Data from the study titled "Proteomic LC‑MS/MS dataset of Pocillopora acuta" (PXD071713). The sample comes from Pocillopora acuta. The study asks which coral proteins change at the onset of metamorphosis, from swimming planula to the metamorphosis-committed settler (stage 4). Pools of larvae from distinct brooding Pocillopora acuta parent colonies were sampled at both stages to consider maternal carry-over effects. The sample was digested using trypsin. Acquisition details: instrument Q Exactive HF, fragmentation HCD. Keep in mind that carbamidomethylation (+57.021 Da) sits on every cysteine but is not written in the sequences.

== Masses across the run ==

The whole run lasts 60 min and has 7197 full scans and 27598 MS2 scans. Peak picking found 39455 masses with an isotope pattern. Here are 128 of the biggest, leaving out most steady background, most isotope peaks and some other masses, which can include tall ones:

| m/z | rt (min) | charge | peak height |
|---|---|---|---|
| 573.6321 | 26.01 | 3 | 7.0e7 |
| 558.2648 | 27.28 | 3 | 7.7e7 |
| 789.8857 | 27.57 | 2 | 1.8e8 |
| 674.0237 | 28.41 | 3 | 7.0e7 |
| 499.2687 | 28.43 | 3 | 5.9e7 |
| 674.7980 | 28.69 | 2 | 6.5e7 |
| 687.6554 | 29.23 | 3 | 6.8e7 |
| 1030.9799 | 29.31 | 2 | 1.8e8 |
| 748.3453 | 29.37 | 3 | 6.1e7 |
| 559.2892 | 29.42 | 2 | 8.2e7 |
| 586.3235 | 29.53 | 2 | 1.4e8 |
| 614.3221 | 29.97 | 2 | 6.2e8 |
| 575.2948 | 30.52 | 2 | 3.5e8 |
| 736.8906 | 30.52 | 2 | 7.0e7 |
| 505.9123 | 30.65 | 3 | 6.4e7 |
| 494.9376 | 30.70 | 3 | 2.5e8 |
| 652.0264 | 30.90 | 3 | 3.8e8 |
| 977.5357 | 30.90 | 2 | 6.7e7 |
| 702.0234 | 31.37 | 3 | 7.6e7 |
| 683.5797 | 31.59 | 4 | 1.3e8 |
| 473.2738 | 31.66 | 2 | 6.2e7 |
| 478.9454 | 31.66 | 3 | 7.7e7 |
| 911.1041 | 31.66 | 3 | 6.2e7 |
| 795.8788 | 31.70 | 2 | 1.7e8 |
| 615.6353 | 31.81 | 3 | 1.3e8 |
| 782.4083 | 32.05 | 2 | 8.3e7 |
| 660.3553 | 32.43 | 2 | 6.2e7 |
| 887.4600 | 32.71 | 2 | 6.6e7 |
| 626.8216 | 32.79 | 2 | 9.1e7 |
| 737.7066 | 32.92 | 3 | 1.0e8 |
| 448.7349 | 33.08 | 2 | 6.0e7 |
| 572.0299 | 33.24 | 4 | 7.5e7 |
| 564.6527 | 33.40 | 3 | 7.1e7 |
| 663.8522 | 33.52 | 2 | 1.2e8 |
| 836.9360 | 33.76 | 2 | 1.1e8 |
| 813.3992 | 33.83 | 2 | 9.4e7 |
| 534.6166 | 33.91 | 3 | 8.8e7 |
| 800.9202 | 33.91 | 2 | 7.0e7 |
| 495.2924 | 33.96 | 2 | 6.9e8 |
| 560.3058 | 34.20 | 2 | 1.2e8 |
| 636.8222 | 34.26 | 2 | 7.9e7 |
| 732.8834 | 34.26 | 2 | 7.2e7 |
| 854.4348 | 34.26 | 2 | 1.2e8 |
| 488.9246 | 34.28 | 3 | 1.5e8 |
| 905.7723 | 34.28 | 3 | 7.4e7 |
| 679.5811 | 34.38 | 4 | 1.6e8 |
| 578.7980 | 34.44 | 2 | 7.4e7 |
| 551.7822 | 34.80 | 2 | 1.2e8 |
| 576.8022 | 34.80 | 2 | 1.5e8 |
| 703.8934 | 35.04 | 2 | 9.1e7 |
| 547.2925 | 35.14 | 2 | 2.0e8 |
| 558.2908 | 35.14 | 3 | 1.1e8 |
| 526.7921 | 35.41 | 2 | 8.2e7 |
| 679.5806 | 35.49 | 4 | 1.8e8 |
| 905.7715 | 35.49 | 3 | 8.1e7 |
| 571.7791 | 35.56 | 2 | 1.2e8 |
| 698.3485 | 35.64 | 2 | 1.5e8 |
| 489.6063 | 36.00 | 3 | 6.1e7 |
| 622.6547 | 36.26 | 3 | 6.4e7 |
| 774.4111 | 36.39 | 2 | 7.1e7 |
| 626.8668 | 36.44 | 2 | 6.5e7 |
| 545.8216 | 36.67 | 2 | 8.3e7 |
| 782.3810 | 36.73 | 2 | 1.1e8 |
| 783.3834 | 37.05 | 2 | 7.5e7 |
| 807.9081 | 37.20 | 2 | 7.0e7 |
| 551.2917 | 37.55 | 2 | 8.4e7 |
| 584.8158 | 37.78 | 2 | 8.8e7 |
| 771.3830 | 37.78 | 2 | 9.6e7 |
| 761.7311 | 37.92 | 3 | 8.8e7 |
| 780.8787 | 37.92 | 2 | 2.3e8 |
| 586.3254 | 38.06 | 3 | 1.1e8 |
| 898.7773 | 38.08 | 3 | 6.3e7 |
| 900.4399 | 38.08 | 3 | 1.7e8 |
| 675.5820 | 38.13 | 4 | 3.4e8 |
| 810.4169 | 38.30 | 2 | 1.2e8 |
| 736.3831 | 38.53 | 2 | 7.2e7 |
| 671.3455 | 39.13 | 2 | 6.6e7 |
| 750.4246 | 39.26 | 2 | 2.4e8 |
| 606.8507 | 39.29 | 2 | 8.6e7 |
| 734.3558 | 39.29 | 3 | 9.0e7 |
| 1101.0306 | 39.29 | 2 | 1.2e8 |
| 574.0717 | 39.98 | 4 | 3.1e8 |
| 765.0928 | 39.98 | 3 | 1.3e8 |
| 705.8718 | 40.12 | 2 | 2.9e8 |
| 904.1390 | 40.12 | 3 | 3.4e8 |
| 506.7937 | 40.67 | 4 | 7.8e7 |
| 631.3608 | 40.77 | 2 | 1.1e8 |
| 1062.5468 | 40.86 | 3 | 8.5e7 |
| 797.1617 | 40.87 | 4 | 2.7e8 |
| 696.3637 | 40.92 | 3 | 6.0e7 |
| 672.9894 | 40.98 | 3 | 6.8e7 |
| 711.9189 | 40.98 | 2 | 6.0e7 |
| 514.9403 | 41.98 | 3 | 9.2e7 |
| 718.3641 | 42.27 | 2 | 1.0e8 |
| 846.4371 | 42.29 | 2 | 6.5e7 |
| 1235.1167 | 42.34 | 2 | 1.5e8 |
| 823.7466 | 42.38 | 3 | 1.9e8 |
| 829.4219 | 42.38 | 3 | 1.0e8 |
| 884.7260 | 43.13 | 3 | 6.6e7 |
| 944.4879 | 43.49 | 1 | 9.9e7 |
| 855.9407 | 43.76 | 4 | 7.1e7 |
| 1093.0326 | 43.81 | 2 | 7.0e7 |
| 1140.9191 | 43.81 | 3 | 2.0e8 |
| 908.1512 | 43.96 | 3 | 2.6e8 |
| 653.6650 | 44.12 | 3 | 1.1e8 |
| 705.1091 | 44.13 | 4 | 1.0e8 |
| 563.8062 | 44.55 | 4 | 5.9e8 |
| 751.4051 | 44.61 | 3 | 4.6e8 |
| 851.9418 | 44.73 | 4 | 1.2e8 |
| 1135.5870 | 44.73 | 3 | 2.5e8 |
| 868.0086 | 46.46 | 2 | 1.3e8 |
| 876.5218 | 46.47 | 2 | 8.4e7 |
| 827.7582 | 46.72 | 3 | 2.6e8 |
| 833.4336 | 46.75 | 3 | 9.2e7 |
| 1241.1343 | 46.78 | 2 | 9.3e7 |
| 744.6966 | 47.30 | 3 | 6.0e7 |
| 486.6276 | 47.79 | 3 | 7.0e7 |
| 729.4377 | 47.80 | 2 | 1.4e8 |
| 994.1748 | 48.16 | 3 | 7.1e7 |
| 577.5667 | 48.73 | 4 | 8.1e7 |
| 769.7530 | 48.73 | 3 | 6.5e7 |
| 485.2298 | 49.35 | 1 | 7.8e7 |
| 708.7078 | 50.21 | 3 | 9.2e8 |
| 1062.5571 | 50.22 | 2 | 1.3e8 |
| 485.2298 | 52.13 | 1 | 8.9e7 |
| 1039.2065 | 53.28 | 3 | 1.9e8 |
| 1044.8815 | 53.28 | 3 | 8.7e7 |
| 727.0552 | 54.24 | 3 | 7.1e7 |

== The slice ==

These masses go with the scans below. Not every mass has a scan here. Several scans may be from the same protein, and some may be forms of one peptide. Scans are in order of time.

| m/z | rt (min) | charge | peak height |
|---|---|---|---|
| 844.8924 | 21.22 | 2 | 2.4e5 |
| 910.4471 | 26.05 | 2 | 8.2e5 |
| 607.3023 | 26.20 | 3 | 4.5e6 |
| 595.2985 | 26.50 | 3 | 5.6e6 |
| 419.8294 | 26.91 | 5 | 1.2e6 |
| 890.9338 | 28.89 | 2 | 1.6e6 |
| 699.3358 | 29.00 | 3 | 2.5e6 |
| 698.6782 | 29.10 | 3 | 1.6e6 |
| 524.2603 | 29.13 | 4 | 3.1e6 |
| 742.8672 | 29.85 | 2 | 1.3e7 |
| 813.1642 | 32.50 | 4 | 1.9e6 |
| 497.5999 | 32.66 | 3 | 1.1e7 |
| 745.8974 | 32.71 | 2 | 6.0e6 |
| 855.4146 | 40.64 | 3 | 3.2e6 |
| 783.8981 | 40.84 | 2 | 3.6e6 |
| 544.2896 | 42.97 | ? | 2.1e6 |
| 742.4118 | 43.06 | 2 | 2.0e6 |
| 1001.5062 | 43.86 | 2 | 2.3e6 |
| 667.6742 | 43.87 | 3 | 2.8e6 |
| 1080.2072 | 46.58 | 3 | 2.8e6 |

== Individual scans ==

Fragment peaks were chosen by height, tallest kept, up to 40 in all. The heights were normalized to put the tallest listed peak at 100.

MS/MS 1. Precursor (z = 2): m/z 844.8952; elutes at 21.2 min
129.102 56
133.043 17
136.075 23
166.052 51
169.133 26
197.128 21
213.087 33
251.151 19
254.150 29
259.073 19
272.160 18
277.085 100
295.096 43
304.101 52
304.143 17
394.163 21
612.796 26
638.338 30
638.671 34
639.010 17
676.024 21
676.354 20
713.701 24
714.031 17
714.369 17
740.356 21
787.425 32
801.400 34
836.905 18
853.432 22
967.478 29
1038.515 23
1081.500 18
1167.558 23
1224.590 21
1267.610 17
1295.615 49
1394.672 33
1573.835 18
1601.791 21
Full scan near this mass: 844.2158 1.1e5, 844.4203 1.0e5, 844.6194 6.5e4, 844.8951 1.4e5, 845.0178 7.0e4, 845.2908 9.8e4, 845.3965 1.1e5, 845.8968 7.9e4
Leading candidate: ITGTHTEINAEGAVEM(ox)
Conf.: 0.99
Competing matches: none close
From: NAD(P) transhydrogenase, mitochondrial (pdam_00011077, A0A3M6UTM8, Pocillopora damicornis)
Identified fragments: 166.052 (y1) | 295.096 (y2) | 394.163 (y3) | 272.160 (b3) | 740.356 (b7) | 853.432 (b8) | 967.478 (b9) | 1038.515 (b10) | 1167.558 (b11) | 1224.590 (b12) | 612.796 (b12++) | 1295.615 (b13) | 1394.672 (b14) | 277.085 (y2-H2O) | 197.128 (b2-H2O) | 254.150 (b3-H2O)

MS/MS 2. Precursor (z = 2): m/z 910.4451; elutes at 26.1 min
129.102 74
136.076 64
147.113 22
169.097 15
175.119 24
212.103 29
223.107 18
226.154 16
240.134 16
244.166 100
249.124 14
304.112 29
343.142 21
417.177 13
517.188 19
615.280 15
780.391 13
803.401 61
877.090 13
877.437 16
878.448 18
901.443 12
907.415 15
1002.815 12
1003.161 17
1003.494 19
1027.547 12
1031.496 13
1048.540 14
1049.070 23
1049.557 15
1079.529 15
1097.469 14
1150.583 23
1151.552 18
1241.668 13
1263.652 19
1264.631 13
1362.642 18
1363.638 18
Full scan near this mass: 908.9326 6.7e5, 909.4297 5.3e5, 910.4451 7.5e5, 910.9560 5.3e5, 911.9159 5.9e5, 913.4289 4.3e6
Leading candidate: VDPNMLADNKEYSVPK
Conf.: 0.90
Competing matches: none close
From: Uncharacterized protein (pdam_00015710, A0A3M6TVH5, Pocillopora damicornis)
Identified fragments: 147.113 (y1) | 244.166 (y2) | 1079.529 (y9) | 1150.583 (y10) | 1263.652 (y11) | 803.401 (y14++) | 129.102 (y1-H2O) | 226.154 (y2-H2O) | 901.443 (p-H2O++) | 343.142 (int. PNM) | 136.076 (imm. Y)

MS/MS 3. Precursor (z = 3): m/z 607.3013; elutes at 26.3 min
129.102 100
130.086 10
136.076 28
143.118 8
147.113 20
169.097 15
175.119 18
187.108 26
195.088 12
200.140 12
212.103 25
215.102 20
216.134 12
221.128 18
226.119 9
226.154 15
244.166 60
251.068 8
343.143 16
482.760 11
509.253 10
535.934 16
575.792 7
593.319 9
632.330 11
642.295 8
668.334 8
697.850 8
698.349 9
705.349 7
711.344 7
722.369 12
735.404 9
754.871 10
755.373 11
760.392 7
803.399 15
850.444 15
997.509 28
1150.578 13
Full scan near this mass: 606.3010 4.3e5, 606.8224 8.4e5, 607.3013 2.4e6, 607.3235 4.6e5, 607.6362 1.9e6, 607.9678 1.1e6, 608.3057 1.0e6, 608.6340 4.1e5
Same neutral mass as scan 2, in a different charge state and at about the same time. Shared peaks include scan 2's y1, y2, y10 and y14++.
Leading candidate: VDPNMLADNKEYSVPK
Conf.: 0.99
Competing matches: none close
From: Uncharacterized protein (pdam_00015710, A0A3M6TVH5, Pocillopora damicornis)
Identified fragments: 147.113 (y1) | 244.166 (y2) | 593.319 (y5) | 722.369 (y6) | 482.760 (y8++) | 1150.578 (y10) | 575.792 (y10++) | 632.330 (y11++) | 697.850 (y12++) | 754.871 (y13++) | 803.399 (y14++) | 535.934 (y14+++) | 215.102 (b2) | 129.102 (y1-H2O) | 130.086 (y1-NH3) | 226.154 (y2-H2O) | 705.349 (y6-NH3) | 187.108 (a2) | 212.103 (int. PN) | 343.143 (int. PNM) | 642.295 (int. PNMLAD) | 136.076 (imm. Y) | 698.349 (y12++ isotope) | 755.373 (y13++ isotope)

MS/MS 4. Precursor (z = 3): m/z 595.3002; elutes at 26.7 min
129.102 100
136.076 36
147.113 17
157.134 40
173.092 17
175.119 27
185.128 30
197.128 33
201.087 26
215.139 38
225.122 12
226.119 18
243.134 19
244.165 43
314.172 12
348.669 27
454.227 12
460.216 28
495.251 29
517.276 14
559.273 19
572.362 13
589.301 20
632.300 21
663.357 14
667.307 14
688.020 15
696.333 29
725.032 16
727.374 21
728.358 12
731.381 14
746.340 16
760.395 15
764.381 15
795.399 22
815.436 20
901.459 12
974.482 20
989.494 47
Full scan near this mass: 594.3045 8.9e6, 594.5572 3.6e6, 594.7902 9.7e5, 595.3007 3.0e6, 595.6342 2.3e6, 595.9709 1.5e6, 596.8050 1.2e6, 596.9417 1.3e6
Leading candidate: KSDDIHVPQLDYEPK
Conf.: 0.99
Competing matches: none close
From: Uncharacterized protein (pdam_00015710, A0A3M6TVH5, Pocillopora damicornis)
Identified fragments: 147.113 (y1) | 244.165 (y2) | 764.381 (y6) | 989.494 (y8) | 495.251 (y8++) | 727.374 (y12++) | 559.273 (b5) | 696.333 (b6) | 348.669 (b6++) | 795.399 (b7) | 129.102 (y1-H2O) | 589.301 (p-H2O+++) | 454.227 (int. PQLD) | 746.340 (int. PQLDYE) | 136.076 (imm. Y)
Apparently also in the isolation window: LAELEEDLKQTQDVKDNVER, 4+, precursor 593.80. Ions: 175.119 (y1) | 185.128 (b2) | 314.172 (b3) | 517.276 (y4) | 632.300 (y5) | 760.395 (y6)

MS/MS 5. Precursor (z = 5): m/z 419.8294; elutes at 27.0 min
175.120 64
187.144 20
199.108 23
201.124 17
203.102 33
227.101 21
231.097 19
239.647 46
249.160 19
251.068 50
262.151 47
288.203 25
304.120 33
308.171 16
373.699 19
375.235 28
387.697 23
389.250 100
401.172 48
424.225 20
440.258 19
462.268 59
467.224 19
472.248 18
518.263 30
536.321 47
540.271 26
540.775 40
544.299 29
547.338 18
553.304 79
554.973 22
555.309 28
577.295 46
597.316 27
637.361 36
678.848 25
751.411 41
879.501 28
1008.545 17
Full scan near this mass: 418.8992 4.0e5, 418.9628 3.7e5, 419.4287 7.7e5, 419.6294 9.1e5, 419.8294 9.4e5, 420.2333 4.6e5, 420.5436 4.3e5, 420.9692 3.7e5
Leading candidate: TTEVHGLHLPEKNTFTIR at M+2
Conf.: 0.99
Competing matches: none close
From: Uncharacterized protein (pdam_00015710, A0A3M6TVH5, Pocillopora damicornis)
Identified fragments: 175.120 (y1) | 288.203 (y2) | 389.250 (y3) | 536.321 (y4) | 637.361 (y5) | 751.411 (y6) | 879.501 (y7) | 440.258 (y7++) | 1008.545 (y8) | 553.304 (y9++) | 554.973 (y14+++) | 203.102 (b2) | 544.299 (y9-H2O++) | 199.108 (int. PE-CO) | 227.101 (int. PE) | 231.097 (int. TE) | 308.171 (int. HGL) | 467.224 (int. TEVH) | 555.309 (y14+++ isotope)

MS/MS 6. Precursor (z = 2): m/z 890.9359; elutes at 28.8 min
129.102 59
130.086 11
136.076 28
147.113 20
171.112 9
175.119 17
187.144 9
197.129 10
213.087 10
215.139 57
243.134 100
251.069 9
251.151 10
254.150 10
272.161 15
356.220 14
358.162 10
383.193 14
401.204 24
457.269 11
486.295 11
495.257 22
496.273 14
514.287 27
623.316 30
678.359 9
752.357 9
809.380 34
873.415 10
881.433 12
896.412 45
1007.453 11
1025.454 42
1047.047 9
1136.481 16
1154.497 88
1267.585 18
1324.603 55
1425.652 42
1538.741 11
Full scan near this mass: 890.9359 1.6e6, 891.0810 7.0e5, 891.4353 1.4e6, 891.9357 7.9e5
Leading candidate: LEITGIEESGEGAGGYAK
Conf.: 0.99
Competing matches: none close
From: NAD(P) transhydrogenase, mitochondrial (pdam_00011077, A0A3M6UTM8, Pocillopora damicornis)
Identified fragments: 147.113 (y1) | 495.257 (y5) | 623.316 (y7) | 752.357 (y8) | 809.380 (y9) | 896.412 (y10) | 1025.454 (y11) | 1154.497 (y12) | 1267.585 (y13) | 1324.603 (y14) | 1425.652 (y15) | 1538.741 (y16) | 243.134 (b2) | 356.220 (b3) | 457.269 (b4) | 514.287 (b5) | 129.102 (y1-H2O) | 130.086 (y1-NH3) | 1007.453 (y11-H2O) | 1136.481 (y12-H2O) | 496.273 (b5-H2O) | 215.139 (a2) | 486.295 (a5) | 171.112 (int. GI) | 254.150 (int. ITG-H2O) | 272.161 (int. ITG) | 401.204 (int. EITG) | 136.076 (imm. Y)

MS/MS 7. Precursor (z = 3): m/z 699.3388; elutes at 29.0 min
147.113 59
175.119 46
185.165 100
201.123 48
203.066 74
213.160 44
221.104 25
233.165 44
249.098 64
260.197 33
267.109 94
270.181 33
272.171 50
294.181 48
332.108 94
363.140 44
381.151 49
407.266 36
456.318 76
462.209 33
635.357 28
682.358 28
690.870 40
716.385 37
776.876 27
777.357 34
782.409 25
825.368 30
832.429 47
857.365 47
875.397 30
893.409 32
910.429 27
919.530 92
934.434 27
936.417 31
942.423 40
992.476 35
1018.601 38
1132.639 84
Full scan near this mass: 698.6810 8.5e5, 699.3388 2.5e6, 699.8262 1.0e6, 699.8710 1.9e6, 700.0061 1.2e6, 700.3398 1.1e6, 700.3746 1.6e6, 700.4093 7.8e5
Leading candidate: SDEVTMTSDEGHVHIPVLK at M+2
Conf.: 0.90
Competing matches: LVGICGNFNGKDGDDVM(ox)LR - 0.05
From: ASPIC/UnbV domain-containing protein (pdam_00009202, A0A3M6TTW9, Pocillopora damicornis)
Identified fragments for the leading candidate: 147.113 (y1) | 260.197 (y2) | 456.318 (y4) | 716.385 (y13++) | 832.429 (y15++) | 203.066 (b2) | 332.108 (b3)

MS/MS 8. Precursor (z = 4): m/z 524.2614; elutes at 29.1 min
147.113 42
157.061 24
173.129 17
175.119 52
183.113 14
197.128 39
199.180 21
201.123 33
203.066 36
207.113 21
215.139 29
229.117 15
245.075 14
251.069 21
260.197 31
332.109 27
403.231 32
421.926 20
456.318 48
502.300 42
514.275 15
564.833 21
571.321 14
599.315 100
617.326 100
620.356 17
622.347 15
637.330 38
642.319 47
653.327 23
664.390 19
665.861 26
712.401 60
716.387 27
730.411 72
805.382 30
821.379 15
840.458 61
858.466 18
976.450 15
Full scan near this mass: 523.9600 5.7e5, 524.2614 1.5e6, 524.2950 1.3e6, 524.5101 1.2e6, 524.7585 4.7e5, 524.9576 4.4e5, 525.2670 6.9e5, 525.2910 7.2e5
Leading candidate: SDEVTMTSDEGHVHIPVLK
Conf.: 0.99
Competing matches: none close
From: ASPIC/UnbV domain-containing protein (pdam_00009202, A0A3M6TTW9, Pocillopora damicornis)
Identified fragments: 147.113 (y1) | 260.197 (y2) | 456.318 (y4) | 564.833 (y10++) | 622.347 (y11++) | 665.861 (y12++) | 716.387 (y13++) | 203.066 (b2) | 332.109 (b3)
Apparently also in the isolation window: IRAEEIQIDVVER, 3+, precursor 523.96. Ions: 175.119 (y1) | 403.231 (y3) | 502.300 (y4) | 599.315 (b5) | 617.326 (y5) | 712.401 (b6) | 730.411 (y6) | 840.458 (b7) | 858.466 (y7)

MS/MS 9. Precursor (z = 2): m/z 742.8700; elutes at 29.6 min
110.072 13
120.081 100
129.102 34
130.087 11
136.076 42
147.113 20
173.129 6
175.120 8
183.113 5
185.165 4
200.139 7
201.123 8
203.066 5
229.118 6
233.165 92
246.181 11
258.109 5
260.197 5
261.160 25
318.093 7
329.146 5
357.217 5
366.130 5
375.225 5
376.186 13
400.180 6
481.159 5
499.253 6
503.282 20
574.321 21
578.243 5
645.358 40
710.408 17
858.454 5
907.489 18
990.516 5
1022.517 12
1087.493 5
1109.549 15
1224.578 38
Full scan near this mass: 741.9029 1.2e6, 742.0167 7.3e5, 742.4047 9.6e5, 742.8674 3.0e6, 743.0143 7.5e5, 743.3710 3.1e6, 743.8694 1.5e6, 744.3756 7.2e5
Leading candidate: FLDSDYVAAGAEVK
Conf.: 0.99
Competing matches: none close
From: NAD(P) transhydrogenase, mitochondrial (pdam_00011077, A0A3M6UTM8, Pocillopora damicornis)
Identified fragments: 147.113 (y1) | 246.181 (y2) | 375.225 (y3) | 503.282 (y5) | 574.321 (y6) | 645.358 (y7) | 907.489 (y9) | 1022.517 (y10) | 1109.549 (y11) | 1224.578 (y12) | 261.160 (b2) | 376.186 (b3) | 578.243 (b5) | 129.102 (y1-H2O) | 130.087 (y1-NH3) | 357.217 (y3-H2O) | 233.165 (a2) | 201.123 (int. LD-CO) | 203.066 (int. DS) | 229.118 (int. LD) | 258.109 (int. GAE) | 318.093 (int. DSD) | 329.146 (int. AGAE) | 366.130 (int. SDY) | 481.159 (int. DSDY) | 120.081 (imm. F) | 136.076 (imm. Y)

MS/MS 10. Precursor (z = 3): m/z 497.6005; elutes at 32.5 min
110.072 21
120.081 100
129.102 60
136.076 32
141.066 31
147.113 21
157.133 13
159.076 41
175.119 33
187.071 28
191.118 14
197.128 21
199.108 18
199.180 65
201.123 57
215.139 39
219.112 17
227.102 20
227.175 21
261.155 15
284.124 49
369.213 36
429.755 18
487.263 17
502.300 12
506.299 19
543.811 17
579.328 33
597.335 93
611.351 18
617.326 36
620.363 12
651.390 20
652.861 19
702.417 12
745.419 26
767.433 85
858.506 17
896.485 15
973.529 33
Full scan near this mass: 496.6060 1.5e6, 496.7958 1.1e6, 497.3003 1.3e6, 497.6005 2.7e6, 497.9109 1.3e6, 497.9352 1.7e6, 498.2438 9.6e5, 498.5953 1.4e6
Leading candidate: GEFAIDLKDEVVR
Conf.: 0.99
Competing matches: none close
From: NAD(P) transhydrogenase, mitochondrial (pdam_00011077, A0A3M6UTM8, Pocillopora damicornis)
Identified fragments: 175.119 (y1) | 502.300 (y4) | 617.326 (y5) | 745.419 (y6) | 858.506 (y7) | 429.755 (y7++) | 973.529 (y8) | 487.263 (y8++) | 543.811 (y9++) | 579.328 (y10++) | 652.861 (y11++) | 187.071 (b2) | 159.076 (a2) | 120.081 (imm. F)

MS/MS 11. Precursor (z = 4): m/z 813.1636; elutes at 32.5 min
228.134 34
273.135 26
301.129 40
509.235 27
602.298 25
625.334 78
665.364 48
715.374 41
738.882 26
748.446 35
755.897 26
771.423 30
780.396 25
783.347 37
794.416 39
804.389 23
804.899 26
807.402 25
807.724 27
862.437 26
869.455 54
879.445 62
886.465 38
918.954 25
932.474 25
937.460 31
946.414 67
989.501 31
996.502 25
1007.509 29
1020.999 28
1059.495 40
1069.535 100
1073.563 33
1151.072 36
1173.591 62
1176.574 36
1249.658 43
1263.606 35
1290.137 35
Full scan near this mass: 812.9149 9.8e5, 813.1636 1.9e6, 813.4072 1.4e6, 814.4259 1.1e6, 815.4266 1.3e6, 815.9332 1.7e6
Leading candidate: NLGAQGKPGYFEDVTEGAGLGITKEPSVAADR at M+2
Conf.: 0.50
Competing matches: NLGAQ(deam)GKPGYFEDVTEGAGLGITKEPSVAADR at M+1 - 0.05
From: ASPIC/UnbV domain-containing protein (pdam_00009202, A0A3M6TTW9, Pocillopora damicornis), if the peptide is right
Identified fragments for the leading candidate: 715.374 (y7) | 1073.563 (y10) | 771.423 (y16++) | 886.465 (y18++) | 1290.137 (y25++) | 1007.509 (y30+++) | 228.134 (b2)

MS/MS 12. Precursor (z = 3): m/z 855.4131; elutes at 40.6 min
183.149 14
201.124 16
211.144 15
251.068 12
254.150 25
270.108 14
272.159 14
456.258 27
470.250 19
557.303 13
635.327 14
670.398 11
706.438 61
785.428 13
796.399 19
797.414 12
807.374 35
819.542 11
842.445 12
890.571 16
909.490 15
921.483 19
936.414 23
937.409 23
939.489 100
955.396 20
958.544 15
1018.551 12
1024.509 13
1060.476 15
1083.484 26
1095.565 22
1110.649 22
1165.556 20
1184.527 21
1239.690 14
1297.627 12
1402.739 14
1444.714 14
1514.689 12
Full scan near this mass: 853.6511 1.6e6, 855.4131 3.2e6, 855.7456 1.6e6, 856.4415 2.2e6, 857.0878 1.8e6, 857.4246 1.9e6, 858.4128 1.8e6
Leading candidate: NSIDAEDTTEKLAQSYAQYFAAK
Conf.: 0.25
Competing matches: none close
From: Uncharacterized protein (pdam_00015710, A0A3M6TVH5, Pocillopora damicornis), if the peptide is right
Identified fragments: 201.124 (y2-NH3) | 272.159 (y3-NH3)

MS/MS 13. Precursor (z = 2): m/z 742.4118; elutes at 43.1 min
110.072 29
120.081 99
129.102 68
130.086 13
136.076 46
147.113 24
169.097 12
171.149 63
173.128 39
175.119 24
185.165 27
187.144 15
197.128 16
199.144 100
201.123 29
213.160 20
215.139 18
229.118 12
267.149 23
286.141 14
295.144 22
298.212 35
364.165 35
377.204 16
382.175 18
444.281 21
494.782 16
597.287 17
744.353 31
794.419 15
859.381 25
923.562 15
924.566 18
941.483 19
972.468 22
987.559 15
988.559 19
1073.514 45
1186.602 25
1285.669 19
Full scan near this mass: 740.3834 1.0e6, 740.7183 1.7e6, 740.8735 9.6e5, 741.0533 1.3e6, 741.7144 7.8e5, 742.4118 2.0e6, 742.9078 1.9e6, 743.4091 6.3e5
Leading candidate: VVVLTLDFGYTEK
Conf.: 0.90
Competing matches: none close
From: Uncharacterized protein (pdam_00015710, A0A3M6TVH5, Pocillopora damicornis)
Identified fragments: 147.113 (y1) | 377.204 (y3) | 597.287 (y5) | 744.353 (y6) | 859.381 (y7) | 972.468 (y8) | 1073.514 (y9) | 1186.602 (y10) | 1285.669 (y11) | 199.144 (b2) | 298.212 (b3) | 129.102 (y1-H2O) | 130.086 (y1-NH3) | 364.165 (y6-NH3++) | 171.149 (a2) | 185.165 (int. VL-CO) | 187.144 (int. LT-CO) | 197.128 (int. LT-H2O) | 201.123 (int. LD-CO) | 213.160 (int. VL) | 215.139 (int. LT) | 229.118 (int. LD) | 120.081 (imm. F) | 136.076 (imm. Y)

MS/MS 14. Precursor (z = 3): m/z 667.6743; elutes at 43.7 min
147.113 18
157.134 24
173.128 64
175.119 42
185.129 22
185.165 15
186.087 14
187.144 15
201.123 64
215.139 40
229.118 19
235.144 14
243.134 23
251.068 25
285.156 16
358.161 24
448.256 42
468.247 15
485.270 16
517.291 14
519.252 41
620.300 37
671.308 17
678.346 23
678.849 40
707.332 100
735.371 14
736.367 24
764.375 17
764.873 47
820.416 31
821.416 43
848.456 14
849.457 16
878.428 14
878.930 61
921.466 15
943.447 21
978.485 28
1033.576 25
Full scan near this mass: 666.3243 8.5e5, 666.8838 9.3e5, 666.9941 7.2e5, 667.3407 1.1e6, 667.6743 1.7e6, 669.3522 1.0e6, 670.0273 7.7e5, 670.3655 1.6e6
Leading candidate: SLANVLFGGYGTLSTGTGER at M+1
Conf.: 0.90
Competing matches: none close
From: NAD(P) transhydrogenase, mitochondrial (pdam_00011077, A0A3M6UTM8, Pocillopora damicornis)
Identified fragments: 175.119 (y1) | 519.252 (y5) | 620.300 (y6) | 707.332 (y7) | 820.416 (y8) | 921.466 (y9) | 978.485 (y10) | 201.123 (b2) | 485.270 (b5) | 468.247 (b5-NH3) | 173.128 (a2) | 285.156 (int. ANV) | 821.416 (y8 isotope)

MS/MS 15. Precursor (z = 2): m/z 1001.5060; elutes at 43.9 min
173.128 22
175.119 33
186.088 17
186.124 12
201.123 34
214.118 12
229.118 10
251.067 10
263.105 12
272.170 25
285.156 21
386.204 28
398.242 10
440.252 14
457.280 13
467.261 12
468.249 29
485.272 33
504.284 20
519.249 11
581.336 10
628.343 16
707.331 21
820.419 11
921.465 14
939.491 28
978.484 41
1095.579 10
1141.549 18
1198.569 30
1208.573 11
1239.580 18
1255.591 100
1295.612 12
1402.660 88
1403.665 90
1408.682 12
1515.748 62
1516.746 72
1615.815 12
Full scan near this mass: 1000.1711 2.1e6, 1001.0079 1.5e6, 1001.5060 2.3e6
Leading candidate: SLANVLFGGYGTLSTGTGER at M+2
Conf.: 0.99
Competing matches: none close
From: NAD(P) transhydrogenase, mitochondrial (pdam_00011077, A0A3M6UTM8, Pocillopora damicornis)
Identified fragments: 175.119 (y1) | 519.249 (y5) | 707.331 (y7) | 820.419 (y8) | 921.465 (y9) | 978.484 (y10) | 1141.549 (y11) | 1198.569 (y12) | 1255.591 (y13) | 1402.660 (y14) | 1515.748 (y15) | 201.123 (b2) | 386.204 (b4) | 485.272 (b5) | 467.261 (b5-H2O) | 468.249 (b5-NH3) | 173.128 (a2) | 457.280 (a5) | 186.088 (int. AN) | 186.124 (int. NV-CO) | 214.118 (int. NV) | 285.156 (int. ANV) | 398.242 (int. LANV) | 1403.665 (y14 isotope) | 1516.746 (y15 isotope)

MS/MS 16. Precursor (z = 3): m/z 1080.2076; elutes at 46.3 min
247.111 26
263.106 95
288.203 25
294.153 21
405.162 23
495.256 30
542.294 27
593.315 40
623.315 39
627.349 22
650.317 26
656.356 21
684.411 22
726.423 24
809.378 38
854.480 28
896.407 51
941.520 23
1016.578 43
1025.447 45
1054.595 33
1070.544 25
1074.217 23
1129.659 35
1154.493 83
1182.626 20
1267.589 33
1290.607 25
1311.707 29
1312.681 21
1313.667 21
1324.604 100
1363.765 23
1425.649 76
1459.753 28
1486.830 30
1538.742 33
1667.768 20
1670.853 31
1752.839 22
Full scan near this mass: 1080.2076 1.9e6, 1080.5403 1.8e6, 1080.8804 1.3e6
Compared with scan 6, this peptide measures about 1457.74 Da heavier. Shared peaks include scan 6's y9, y10, y11, y12, y13, y14, y15 and y16.
Leading candidate: AAVKEQVQSLGAEFLEITGIEESGEGAGGYAK
Conf.: 0.99
Competing matches: none close
From: NAD(P) transhydrogenase, mitochondrial (pdam_00011077, A0A3M6UTM8, Pocillopora damicornis)
Identified fragments: 495.256 (y5) | 623.315 (y7) | 809.378 (y9) | 896.407 (y10) | 1025.447 (y11) | 1154.493 (y12) | 1267.589 (y13) | 1324.604 (y14) | 1425.649 (y15) | 1538.742 (y16) | 1667.768 (y17) | 627.349 (b6) | 726.423 (b7) | 854.480 (b8) | 941.520 (b9) | 1054.595 (b10) | 1182.626 (b12) | 1311.707 (b13) | 656.356 (b13++) | 1074.217 (p-H2O+++)

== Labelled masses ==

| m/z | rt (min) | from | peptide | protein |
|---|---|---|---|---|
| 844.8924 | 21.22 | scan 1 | ITGTHTEINAEGAVEM(ox) | NAD(P) transhydrogenase, mitochondrial (A0A3M6UTM8) |
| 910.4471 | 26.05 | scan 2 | VDPNMLADNKEYSVPK | Uncharacterized protein (A0A3M6TVH5) |
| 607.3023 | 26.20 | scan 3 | VDPNMLADNKEYSVPK | Uncharacterized protein (A0A3M6TVH5) |
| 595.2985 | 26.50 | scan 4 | KSDDIHVPQLDYEPK | Uncharacterized protein (A0A3M6TVH5) |
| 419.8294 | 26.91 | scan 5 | TTEVHGLHLPEKNTFTIR at M+2 | Uncharacterized protein (A0A3M6TVH5) |
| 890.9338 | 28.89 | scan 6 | LEITGIEESGEGAGGYAK | NAD(P) transhydrogenase, mitochondrial (A0A3M6UTM8) |
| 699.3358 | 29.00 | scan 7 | SDEVTMTSDEGHVHIPVLK at M+2 | ASPIC/UnbV domain-containing protein (A0A3M6TTW9) |
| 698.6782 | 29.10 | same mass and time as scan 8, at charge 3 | SDEVTMTSDEGHVHIPVLK | ASPIC/UnbV domain-containing protein (A0A3M6TTW9) |
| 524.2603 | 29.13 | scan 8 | SDEVTMTSDEGHVHIPVLK | ASPIC/UnbV domain-containing protein (A0A3M6TTW9) |
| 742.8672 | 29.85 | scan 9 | FLDSDYVAAGAEVK | NAD(P) transhydrogenase, mitochondrial (A0A3M6UTM8) |
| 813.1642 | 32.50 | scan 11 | NLGAQGKPGYFEDVTEGAGLGITKEPSVAADR at M+2 (only a guess) | ASPIC/UnbV domain-containing protein (A0A3M6TTW9), if the peptide is right |
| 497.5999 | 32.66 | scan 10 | GEFAIDLKDEVVR | NAD(P) transhydrogenase, mitochondrial (A0A3M6UTM8) |
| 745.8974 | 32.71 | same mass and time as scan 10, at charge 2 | GEFAIDLKDEVVR | NAD(P) transhydrogenase, mitochondrial (A0A3M6UTM8) |
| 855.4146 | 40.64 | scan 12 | NSIDAEDTTEKLAQSYAQYFAAK (only a guess) | Uncharacterized protein (A0A3M6TVH5), if the peptide is right |
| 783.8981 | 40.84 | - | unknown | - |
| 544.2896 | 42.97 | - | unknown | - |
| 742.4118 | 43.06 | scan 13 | VVVLTLDFGYTEK | Uncharacterized protein (A0A3M6TVH5) |
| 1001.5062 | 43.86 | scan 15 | SLANVLFGGYGTLSTGTGER at M+2 | NAD(P) transhydrogenase, mitochondrial (A0A3M6UTM8) |
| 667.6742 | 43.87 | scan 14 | SLANVLFGGYGTLSTGTGER at M+1 | NAD(P) transhydrogenase, mitochondrial (A0A3M6UTM8) |
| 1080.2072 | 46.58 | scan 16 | AAVKEQVQSLGAEFLEITGIEESGEGAGGYAK | NAD(P) transhydrogenase, mitochondrial (A0A3M6UTM8) |

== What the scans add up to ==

- Scans 1, 6, 9, 10, 14, 15 and 16: 6 peptides of NAD(P) transhydrogenase, mitochondrial (pdam_00011077, A0A3M6UTM8, Pocillopora damicornis). These scans cover residues 122-135, 275-306, 419-431, 885-904 and 907-922 of its 1082 residues.
- Scans 2, 3, 4, 5 and 13: 4 peptides of Uncharacterized protein (pdam_00015710, A0A3M6TVH5, Pocillopora damicornis). These scans cover residues 27-60 and 273-300 of its 336 residues. Scan 12 may belong here too.